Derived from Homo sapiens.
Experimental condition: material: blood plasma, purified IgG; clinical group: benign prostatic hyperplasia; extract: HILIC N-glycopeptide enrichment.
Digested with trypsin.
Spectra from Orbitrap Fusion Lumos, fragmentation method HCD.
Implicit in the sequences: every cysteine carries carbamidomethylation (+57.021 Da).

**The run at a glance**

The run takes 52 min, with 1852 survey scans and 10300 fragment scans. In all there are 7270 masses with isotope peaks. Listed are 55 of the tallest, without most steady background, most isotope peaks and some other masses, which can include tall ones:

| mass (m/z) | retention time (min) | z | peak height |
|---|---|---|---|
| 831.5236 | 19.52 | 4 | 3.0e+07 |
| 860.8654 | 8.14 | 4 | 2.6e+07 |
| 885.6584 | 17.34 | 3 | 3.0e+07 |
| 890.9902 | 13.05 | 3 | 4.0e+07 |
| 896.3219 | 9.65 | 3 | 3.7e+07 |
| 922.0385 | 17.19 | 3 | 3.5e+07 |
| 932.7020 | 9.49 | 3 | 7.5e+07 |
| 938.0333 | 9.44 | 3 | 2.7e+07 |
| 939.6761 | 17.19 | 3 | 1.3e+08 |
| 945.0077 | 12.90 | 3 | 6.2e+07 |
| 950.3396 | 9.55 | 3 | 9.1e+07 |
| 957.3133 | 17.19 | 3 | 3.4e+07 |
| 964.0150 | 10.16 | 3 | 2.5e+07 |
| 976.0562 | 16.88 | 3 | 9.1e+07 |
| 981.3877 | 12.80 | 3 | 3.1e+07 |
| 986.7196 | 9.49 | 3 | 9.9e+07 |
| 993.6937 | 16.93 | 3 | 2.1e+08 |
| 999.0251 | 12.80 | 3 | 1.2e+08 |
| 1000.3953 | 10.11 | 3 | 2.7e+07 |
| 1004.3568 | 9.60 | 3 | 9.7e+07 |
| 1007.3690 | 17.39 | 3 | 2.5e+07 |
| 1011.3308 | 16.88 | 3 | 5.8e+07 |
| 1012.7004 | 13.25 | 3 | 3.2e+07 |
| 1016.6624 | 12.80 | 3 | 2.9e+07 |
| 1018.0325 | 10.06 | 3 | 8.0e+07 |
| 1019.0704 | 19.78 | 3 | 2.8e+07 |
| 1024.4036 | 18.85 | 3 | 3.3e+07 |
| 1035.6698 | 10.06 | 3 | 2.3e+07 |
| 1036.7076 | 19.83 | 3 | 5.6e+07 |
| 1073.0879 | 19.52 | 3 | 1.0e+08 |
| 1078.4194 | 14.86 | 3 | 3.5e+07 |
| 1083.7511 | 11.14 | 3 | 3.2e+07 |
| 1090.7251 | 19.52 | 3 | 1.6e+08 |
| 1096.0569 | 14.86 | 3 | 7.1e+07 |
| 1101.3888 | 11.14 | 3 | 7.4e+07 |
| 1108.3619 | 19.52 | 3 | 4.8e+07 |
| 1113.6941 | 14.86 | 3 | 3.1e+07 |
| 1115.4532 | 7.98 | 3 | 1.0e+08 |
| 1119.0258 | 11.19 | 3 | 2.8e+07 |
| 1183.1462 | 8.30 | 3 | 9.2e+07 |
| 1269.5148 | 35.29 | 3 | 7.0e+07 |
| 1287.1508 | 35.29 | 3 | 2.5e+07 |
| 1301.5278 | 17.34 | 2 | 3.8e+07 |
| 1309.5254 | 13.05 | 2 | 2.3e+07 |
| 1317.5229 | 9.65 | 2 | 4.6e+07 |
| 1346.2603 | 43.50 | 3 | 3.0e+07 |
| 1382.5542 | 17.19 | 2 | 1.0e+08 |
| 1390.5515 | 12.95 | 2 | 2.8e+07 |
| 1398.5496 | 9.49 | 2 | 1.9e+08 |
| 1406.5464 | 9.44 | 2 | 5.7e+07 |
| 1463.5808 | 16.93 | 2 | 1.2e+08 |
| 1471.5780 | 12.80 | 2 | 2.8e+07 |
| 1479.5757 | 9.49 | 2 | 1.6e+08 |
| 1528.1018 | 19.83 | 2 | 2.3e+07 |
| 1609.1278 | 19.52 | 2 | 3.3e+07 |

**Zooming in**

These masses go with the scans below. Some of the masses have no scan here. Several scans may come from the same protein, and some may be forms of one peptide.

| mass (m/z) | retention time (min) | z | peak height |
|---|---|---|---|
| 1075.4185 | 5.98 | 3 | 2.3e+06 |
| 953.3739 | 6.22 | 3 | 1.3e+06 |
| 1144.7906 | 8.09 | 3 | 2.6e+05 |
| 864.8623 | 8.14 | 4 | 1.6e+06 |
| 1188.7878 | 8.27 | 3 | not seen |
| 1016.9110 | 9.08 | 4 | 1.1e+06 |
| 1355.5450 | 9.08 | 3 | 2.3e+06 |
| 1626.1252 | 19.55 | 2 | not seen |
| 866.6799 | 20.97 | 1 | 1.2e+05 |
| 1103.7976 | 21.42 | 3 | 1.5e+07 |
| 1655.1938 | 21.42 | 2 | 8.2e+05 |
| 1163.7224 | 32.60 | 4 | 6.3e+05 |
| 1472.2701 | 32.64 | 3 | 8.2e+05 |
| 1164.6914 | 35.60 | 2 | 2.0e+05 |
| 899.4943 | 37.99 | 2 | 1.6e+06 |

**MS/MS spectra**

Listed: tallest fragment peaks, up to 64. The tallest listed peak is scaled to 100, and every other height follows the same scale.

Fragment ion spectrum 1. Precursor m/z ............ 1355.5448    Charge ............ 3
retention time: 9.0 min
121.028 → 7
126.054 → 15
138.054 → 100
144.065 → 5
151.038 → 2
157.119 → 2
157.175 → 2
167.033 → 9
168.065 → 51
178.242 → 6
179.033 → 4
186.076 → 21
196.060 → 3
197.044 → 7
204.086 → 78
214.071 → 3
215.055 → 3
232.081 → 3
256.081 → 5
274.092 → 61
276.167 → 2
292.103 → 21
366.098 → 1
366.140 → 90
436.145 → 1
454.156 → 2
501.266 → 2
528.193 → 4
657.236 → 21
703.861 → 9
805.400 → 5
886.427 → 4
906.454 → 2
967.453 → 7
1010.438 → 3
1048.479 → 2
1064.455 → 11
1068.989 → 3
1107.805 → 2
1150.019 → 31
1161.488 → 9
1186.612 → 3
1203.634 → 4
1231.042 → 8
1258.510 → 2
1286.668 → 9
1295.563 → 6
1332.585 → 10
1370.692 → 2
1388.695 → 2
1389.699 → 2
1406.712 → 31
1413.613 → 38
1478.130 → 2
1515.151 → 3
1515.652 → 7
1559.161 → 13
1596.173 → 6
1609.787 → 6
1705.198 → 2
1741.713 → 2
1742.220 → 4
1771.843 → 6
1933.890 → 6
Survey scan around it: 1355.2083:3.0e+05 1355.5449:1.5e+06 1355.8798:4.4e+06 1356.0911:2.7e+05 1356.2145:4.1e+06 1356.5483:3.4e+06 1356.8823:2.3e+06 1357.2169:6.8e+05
Assignment: KKEDALN[Glycan:HexNAc5Hex6NeuAc3]ETR
Estimated confidence: 0.90
Alternative assignments: none
Source protein: Clusterin (CLU, P10909)
Ions assigned: 276.167 [y2] | 501.266 [b4] | 138.054 [HexNAc fragment oxonium] | 144.065 [HexNAc fragment oxonium] | 168.065 [HexNAc-2H2O oxonium] | 186.076 [HexNAc-H2O oxonium] | 204.086 [HexNAc oxonium] | 274.092 [NeuAc-H2O oxonium] | 292.103 [NeuAc oxonium] | 366.140 [HexHexNAc oxonium] | 528.193 [Hex2HexNAc oxonium] | 657.236 [HexHexNAcNeuAc oxonium] | 703.861 [Y1(2+)] | 805.400 [Y2(2+)] | 886.427 [Y3(2+)] | 967.453 [Y4(2+)] | 1048.479 [Y5(2+)] | 1203.634 [Y0] | 1406.712 [Y1] | 1609.787 [Y2] | 1771.843 [Y3] | 1933.890 [Y4]

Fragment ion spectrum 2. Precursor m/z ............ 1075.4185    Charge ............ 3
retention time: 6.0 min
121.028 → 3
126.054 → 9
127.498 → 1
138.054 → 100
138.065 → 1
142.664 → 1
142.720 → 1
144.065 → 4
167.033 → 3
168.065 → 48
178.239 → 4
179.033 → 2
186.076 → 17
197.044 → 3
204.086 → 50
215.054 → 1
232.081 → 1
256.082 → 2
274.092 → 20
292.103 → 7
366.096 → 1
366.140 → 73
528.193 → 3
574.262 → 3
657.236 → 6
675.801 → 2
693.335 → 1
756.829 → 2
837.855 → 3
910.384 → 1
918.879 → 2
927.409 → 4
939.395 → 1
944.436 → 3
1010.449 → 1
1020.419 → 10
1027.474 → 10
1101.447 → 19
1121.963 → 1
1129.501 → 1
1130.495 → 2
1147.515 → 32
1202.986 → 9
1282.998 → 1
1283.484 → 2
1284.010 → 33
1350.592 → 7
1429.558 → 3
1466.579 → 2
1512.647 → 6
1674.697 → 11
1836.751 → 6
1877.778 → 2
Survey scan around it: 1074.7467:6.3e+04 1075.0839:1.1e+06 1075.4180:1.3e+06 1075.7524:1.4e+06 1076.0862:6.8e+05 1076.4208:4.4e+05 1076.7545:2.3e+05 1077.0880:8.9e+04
Assignment: no peptide assigned

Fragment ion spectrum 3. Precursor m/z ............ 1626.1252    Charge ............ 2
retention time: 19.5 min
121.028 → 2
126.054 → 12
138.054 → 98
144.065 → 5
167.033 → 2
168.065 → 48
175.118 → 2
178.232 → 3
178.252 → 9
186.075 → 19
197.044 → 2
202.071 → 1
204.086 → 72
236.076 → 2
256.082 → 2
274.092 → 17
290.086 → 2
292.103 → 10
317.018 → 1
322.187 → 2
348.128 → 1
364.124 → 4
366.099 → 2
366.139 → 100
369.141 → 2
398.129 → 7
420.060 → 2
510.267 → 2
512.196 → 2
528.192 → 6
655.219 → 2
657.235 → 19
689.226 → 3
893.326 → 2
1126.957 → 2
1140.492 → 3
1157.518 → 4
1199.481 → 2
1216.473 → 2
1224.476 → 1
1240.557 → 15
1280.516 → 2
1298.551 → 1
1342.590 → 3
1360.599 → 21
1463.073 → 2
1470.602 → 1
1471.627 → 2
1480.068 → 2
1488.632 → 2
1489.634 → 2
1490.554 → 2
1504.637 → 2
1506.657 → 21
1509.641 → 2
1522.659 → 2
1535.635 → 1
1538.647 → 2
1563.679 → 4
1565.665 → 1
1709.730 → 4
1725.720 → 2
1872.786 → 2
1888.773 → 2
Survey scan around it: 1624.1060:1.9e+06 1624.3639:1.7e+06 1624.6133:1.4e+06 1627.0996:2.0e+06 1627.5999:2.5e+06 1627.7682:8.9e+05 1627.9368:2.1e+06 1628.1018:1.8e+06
Assignment: EEQFNSTFR, glycosylated (about 2093 Da of glycan, composition uncertain), taking the precursor as the M+1 isotope peak
Estimated confidence: 0.90
Alternative assignments: none
Source protein: Immunoglobulin heavy constant gamma 2 (IGHG2, P01859)
Ions assigned: 175.118 [y1] | 322.187 [y2] | 510.267 [y4] | 369.141 [b3-H2O] | 138.054 [HexNAc fragment oxonium] | 144.065 [HexNAc fragment oxonium] | 168.065 [HexNAc-2H2O oxonium] | 186.075 [HexNAc-H2O oxonium] | 204.086 [HexNAc oxonium] | 366.139 [HexHexNAc oxonium] | 512.196 [HexHexNAcFuc oxonium] | 528.192 [Hex2HexNAc oxonium] | 1157.518 [Y0] | 1360.599 [Y1] | 1506.657 [Y1+Fuc] | 1563.679 [Y2] | 1709.730 [Y2+Fuc] | 1725.720 [Y3]

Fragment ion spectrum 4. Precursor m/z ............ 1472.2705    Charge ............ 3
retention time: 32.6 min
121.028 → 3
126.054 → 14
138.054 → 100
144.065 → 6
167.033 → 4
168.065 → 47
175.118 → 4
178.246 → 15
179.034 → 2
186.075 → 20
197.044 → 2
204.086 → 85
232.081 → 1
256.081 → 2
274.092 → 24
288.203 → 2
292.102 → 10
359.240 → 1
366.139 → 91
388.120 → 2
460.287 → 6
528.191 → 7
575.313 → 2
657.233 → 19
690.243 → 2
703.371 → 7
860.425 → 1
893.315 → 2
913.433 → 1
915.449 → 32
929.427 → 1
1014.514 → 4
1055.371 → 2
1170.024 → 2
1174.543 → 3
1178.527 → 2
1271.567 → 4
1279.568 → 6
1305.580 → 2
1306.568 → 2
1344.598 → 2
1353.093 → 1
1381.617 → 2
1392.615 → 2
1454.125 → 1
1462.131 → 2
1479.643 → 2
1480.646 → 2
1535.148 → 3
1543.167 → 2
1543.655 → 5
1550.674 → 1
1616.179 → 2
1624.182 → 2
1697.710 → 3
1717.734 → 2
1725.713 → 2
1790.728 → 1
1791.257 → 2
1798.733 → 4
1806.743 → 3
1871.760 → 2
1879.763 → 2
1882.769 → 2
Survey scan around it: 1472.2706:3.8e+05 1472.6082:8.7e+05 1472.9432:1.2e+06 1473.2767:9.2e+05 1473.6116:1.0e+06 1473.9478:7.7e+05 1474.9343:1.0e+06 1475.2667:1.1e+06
Assignment: GLTFQQNASSMCVPDQDTAIR with an N-glycan of about 2076 Da, composition not settled
Estimated confidence: 0.90
Alternative assignments: none
Source protein: Immunoglobulin heavy constant mu (IGHM, P01871) (or a close relative)
Ions assigned: 175.118 [y1] | 288.203 [y2] | 359.240 [y3] | 460.287 [y4] | 575.313 [y5] | 703.371 [y6] | 915.449 [y8] | 1014.514 [y9] | 1174.543 [y10] | 1305.580 [y11] | 1392.615 [y12] | 1479.643 [y13] | 1550.674 [y14] | 860.425 [b8] | 1879.763 [b17] | 138.054 [HexNAc fragment oxonium] | 144.065 [HexNAc fragment oxonium] | 168.065 [HexNAc-2H2O oxonium] | 186.075 [HexNAc-H2O oxonium] | 204.086 [HexNAc oxonium] | 274.092 [NeuAc-H2O oxonium] | 292.102 [NeuAc oxonium] | 366.139 [HexHexNAc oxonium] | 528.191 [Hex2HexNAc oxonium] | 657.233 [HexHexNAcNeuAc oxonium] | 1170.024 [Y0(2+)] | 1271.567 [Y1(2+)] | 1454.125 [Y3(2+)] | 1535.148 [Y4(2+)] | 1616.179 [Y5(2+)] | 1480.646 [y13 13C]

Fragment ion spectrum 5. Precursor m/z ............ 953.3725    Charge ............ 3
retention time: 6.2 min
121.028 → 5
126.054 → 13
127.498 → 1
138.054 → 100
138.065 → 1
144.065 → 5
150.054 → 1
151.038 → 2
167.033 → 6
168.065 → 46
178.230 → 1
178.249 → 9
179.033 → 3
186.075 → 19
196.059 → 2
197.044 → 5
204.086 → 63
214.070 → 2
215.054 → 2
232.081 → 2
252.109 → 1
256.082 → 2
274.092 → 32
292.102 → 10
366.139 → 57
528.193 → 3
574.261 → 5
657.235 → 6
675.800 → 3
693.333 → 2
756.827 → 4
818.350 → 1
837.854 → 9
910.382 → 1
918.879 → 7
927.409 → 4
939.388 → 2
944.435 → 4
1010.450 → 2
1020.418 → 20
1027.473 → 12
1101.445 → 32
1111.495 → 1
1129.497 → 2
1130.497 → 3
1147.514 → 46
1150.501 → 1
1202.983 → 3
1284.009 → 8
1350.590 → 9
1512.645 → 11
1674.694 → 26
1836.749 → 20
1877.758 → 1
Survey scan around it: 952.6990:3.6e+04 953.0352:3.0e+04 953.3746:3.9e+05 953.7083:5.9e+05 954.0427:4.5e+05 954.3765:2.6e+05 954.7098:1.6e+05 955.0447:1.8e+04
Assignment: no peptide assigned

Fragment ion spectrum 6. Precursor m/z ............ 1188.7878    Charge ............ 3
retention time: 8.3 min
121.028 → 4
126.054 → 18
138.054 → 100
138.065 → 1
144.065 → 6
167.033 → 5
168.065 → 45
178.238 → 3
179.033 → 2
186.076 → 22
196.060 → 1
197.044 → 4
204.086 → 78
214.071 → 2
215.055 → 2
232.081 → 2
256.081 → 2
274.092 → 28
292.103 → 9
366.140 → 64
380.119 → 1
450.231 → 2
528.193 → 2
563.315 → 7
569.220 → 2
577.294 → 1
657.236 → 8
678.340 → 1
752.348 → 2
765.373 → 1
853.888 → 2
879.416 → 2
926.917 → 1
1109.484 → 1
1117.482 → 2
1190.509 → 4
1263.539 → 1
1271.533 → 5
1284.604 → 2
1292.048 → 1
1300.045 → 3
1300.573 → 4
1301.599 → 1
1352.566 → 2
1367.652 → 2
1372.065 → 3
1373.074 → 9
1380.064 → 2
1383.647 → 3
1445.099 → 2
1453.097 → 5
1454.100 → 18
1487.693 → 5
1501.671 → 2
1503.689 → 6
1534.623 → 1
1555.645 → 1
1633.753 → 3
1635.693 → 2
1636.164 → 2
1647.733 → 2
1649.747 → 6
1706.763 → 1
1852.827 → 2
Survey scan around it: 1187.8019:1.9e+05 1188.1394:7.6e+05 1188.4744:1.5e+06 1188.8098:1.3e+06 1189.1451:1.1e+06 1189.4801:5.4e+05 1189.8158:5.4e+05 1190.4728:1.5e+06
Assignment: unassigned

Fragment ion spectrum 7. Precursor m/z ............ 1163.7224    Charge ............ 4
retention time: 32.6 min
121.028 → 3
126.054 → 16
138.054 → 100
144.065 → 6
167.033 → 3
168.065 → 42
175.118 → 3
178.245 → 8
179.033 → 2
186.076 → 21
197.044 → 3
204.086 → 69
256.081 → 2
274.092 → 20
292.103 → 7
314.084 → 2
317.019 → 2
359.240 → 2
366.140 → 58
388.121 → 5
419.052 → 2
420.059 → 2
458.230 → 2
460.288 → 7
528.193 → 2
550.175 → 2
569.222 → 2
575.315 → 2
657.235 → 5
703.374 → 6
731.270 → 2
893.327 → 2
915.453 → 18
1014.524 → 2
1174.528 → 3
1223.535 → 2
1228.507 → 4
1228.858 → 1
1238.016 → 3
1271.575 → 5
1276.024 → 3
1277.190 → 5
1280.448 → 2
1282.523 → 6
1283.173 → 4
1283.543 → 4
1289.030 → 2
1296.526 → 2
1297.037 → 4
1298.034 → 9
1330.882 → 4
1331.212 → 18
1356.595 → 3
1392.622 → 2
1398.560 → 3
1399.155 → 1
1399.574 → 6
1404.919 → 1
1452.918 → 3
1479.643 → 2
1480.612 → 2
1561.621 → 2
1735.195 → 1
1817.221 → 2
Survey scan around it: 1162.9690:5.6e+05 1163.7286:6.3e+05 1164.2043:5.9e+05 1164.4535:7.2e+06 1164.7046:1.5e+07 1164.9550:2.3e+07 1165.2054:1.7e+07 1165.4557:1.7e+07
Assignment: unknown

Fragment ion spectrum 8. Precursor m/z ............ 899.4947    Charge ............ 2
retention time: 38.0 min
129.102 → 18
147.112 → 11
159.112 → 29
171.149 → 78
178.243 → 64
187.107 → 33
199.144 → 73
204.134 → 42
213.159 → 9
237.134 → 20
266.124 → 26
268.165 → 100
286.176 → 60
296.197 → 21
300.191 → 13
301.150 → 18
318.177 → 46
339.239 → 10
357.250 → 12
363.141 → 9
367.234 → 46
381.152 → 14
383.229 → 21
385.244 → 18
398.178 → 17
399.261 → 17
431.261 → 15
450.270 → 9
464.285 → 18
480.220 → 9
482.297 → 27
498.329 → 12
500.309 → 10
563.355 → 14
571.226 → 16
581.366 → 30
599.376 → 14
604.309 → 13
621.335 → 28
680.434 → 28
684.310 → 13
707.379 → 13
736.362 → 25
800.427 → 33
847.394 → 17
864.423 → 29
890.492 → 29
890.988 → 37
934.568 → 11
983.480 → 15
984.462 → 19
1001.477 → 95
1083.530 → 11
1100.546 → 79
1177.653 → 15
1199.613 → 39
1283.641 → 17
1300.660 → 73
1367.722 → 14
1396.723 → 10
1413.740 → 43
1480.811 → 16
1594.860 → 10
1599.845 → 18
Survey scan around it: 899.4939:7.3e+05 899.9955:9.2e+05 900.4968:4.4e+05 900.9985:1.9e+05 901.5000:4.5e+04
Assignment: VVSVLTVVHQDW[Trp->Kynurenin]LNGK
Estimated confidence: 0.90
Alternative assignments: none
Source protein: Immunoglobulin heavy constant gamma 2 (IGHG2, P01859)
Ions assigned: 147.112 [y1] | 204.134 [y2] | 318.177 [y3] | 431.261 [y4] | 621.335 [y5] | 736.362 [y6] | 864.423 [y7] | 1001.477 [y8] | 1100.546 [y9] | 1199.613 [y10] | 1300.660 [y11] | 1413.740 [y12] | 707.379 [y12(2+)] | 1599.845 [y14] | 800.427 [y14(2+)] | 199.144 [b2] | 286.176 [b3] | 385.244 [b4] | 498.329 [b5] | 599.376 [b6] | 934.568 [b9] | 1177.653 [b11] | 1367.722 [b12] | 1480.811 [b13] | 1594.860 [b14] | 129.102 [y1-H2O] | 187.107 [y2-NH3] | 301.150 [y3-NH3] | 604.309 [y5-NH3] | 847.394 [y7-NH3] | 1083.530 [y9-NH3] | 1283.641 [y11-NH3] | 1396.723 [y12-NH3] | 268.165 [b3-H2O] | 367.234 [b4-H2O] | 581.366 [b6-H2O] | 680.434 [b7-H2O] | 171.149 [a2] | 357.250 [a4] | 890.492 [parent-H2O(2+)] | 890.988 [parent-NH3(2+)] | 213.159 [int. VL] | 237.134 [int. VH] | 266.124 [int. HQ] | 300.191 [int. SVL] | 381.152 [int. HQD] | 399.261 [int. VSVL] | 480.220 [int. VHQD] | 571.226 [int. HQDW[Trp->Kynurenin]]

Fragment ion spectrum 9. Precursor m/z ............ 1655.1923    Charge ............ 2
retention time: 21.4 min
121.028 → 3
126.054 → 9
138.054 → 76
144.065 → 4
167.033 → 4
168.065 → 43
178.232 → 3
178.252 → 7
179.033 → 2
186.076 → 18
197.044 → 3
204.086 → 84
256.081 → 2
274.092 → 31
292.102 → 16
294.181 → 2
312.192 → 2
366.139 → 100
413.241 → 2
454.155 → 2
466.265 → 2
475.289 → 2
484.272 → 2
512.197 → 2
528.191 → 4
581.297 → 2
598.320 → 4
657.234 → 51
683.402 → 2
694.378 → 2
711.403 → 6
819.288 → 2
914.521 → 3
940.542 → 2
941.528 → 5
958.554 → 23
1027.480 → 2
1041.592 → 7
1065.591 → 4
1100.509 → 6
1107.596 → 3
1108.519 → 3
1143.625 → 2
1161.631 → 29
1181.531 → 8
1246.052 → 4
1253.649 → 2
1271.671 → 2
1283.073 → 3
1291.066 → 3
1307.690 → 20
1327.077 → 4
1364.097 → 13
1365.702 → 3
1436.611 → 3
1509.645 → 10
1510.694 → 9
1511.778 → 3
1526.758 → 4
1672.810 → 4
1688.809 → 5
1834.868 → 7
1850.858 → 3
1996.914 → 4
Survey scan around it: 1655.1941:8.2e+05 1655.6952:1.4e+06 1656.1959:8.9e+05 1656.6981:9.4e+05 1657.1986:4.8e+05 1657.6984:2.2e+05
Assignment: TPLTAN[Glycan:HexNAc4Hex5Fuc1NeuAc2]ITK
Estimated confidence: 0.90
Alternative assignments: none
Source protein: Immunoglobulin alpha-2 heavy chain (P0DOX2) (or a close relative)
Ions assigned: 475.289 [y4] | 312.192 [b3] | 413.241 [b4] | 484.272 [b5] | 598.320 [b6] | 711.403 [b7] | 294.181 [b3-H2O] | 466.265 [b5-H2O] | 581.297 [b6-NH3] | 694.378 [b7-NH3] | 138.054 [HexNAc fragment oxonium] | 144.065 [HexNAc fragment oxonium] | 168.065 [HexNAc-2H2O oxonium] | 186.076 [HexNAc-H2O oxonium] | 204.086 [HexNAc oxonium] | 274.092 [NeuAc-H2O oxonium] | 292.102 [NeuAc oxonium] | 366.139 [HexHexNAc oxonium] | 512.197 [HexHexNAcFuc oxonium] | 528.191 [Hex2HexNAc oxonium] | 657.234 [HexHexNAcNeuAc oxonium] | 958.554 [Y0] | 1161.631 [Y1] | 1307.690 [Y1+Fuc] | 1526.758 [Y3] | 1688.809 [Y4] | 1850.858 [Y5]

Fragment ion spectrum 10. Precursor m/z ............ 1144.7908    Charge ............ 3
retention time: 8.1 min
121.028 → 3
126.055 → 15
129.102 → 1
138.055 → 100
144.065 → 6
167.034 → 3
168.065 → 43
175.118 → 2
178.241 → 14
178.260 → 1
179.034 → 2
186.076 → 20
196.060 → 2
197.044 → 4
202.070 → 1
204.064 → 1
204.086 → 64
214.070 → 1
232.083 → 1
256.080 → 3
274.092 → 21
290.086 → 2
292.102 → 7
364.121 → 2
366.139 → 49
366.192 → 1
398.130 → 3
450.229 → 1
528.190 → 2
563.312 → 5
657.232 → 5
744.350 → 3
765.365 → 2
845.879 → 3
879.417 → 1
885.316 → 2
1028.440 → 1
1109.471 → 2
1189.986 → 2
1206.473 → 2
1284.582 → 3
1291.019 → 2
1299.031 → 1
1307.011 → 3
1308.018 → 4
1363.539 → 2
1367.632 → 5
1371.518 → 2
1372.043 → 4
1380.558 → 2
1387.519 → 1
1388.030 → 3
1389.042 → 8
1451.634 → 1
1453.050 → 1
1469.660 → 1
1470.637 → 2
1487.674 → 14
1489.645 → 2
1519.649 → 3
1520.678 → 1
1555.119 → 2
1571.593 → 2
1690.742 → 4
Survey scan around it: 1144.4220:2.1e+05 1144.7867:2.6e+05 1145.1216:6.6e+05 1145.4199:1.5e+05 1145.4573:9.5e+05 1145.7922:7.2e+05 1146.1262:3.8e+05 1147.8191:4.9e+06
Assignment: unidentified

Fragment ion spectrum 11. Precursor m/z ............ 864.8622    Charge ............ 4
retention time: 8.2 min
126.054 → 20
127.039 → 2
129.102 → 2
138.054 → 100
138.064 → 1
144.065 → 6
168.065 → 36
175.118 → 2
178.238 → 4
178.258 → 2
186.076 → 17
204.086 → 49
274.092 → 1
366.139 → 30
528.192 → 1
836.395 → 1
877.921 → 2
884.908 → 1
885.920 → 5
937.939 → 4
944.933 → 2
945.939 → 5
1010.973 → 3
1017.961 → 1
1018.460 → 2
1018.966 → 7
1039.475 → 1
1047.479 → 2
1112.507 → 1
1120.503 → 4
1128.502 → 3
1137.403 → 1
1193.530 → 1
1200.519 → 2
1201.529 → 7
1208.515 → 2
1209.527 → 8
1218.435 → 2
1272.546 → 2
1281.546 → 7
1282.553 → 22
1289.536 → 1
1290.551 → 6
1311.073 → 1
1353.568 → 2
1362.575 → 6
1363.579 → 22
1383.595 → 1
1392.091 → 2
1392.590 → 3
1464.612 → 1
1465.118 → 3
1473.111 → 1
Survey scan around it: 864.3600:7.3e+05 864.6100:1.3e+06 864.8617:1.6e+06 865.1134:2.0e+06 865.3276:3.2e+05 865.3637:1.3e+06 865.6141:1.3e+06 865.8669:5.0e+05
Assignment: no peptide assigned

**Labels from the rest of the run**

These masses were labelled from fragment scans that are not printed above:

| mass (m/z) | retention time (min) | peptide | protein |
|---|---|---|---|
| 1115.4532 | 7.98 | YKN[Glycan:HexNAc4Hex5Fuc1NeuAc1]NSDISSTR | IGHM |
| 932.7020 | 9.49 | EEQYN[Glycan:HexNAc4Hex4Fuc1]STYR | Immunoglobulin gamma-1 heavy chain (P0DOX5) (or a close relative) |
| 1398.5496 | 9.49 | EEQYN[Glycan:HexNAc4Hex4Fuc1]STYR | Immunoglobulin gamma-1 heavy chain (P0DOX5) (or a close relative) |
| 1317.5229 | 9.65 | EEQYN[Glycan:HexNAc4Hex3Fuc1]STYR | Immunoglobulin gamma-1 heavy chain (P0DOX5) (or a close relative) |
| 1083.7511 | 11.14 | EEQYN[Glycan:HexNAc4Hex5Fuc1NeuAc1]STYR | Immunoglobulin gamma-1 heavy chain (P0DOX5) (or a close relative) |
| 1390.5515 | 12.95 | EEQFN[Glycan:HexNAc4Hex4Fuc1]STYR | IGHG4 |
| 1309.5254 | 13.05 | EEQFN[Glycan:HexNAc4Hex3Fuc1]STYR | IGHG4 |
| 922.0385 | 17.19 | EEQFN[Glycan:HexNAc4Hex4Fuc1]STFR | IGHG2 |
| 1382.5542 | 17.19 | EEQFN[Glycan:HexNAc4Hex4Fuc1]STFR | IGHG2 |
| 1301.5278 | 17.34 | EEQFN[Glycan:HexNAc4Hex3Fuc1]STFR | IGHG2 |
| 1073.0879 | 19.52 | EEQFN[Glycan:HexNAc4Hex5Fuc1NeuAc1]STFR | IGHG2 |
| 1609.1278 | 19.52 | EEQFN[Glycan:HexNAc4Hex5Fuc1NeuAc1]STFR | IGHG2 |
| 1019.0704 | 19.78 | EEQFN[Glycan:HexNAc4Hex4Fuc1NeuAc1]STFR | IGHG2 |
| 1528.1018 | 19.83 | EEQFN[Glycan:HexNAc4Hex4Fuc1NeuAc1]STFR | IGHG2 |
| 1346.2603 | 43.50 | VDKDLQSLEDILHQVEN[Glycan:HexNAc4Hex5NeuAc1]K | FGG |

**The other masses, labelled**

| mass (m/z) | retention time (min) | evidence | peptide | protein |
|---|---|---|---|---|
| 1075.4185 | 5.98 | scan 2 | unassigned | - |
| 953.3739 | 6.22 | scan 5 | unassigned | - |
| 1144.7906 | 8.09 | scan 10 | unassigned | - |
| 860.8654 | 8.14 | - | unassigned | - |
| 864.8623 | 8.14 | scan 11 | unassigned | - |
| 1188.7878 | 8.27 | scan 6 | unassigned | - |
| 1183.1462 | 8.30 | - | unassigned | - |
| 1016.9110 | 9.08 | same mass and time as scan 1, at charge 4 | KKEDALN[Glycan:HexNAc5Hex6NeuAc3]ETR | CLU |
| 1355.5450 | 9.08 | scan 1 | KKEDALN[Glycan:HexNAc5Hex6NeuAc3]ETR | CLU |
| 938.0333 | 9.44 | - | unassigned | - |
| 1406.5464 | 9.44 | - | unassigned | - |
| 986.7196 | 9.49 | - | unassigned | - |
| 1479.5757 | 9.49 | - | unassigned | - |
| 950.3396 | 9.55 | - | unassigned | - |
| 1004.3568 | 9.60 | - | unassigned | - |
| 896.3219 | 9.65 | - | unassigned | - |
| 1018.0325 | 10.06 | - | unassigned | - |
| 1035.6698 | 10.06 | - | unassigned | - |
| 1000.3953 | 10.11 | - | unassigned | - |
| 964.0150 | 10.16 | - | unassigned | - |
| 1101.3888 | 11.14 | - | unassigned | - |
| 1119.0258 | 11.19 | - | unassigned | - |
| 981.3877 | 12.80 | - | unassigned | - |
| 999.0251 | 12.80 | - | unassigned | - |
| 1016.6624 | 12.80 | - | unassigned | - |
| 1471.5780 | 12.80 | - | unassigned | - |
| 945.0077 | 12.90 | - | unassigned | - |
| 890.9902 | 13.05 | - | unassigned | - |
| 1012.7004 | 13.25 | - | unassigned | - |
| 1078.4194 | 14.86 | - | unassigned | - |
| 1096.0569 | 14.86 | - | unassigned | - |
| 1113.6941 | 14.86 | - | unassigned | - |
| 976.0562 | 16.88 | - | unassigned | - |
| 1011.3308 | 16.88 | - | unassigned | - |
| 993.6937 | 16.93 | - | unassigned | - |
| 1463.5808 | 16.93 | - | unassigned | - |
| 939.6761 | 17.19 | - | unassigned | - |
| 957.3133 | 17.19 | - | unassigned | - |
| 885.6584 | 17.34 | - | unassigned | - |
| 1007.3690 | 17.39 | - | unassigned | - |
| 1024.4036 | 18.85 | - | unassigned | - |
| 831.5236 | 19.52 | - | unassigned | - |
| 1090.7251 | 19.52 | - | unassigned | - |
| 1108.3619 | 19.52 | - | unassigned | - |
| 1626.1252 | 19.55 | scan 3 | EEQFNSTFR, glycosylated (about 2093 Da of glycan, composition uncertain), taking the precursor as the M+1 isotope peak | IGHG2 |
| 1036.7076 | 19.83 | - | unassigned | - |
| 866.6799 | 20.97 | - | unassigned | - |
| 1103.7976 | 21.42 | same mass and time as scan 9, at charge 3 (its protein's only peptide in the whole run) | TPLTAN[Glycan:HexNAc4Hex5Fuc1NeuAc2]ITK | Immunoglobulin alpha-2 heavy chain (P0DOX2) (or a close relative) (rests on one peptide) |
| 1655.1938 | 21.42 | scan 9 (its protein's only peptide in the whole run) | TPLTAN[Glycan:HexNAc4Hex5Fuc1NeuAc2]ITK | Immunoglobulin alpha-2 heavy chain (P0DOX2) (or a close relative) (rests on one peptide) |
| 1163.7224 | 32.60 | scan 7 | unassigned | - |
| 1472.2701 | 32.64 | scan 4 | GLTFQQNASSMCVPDQDTAIR with an N-glycan of about 2076 Da, composition not settled | IGHM (or a close relative) |
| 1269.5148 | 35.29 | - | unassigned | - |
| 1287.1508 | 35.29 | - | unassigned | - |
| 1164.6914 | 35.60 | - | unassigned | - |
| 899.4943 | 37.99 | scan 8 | VVSVLTVVHQDW[Trp->Kynurenin]LNGK | IGHG2 |

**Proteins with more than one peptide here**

- Scans 3 and 8: 2 peptides of Immunoglobulin heavy constant gamma 2 (IGHG2, P01859). These scans cover residues 172-196 of its 395 residues.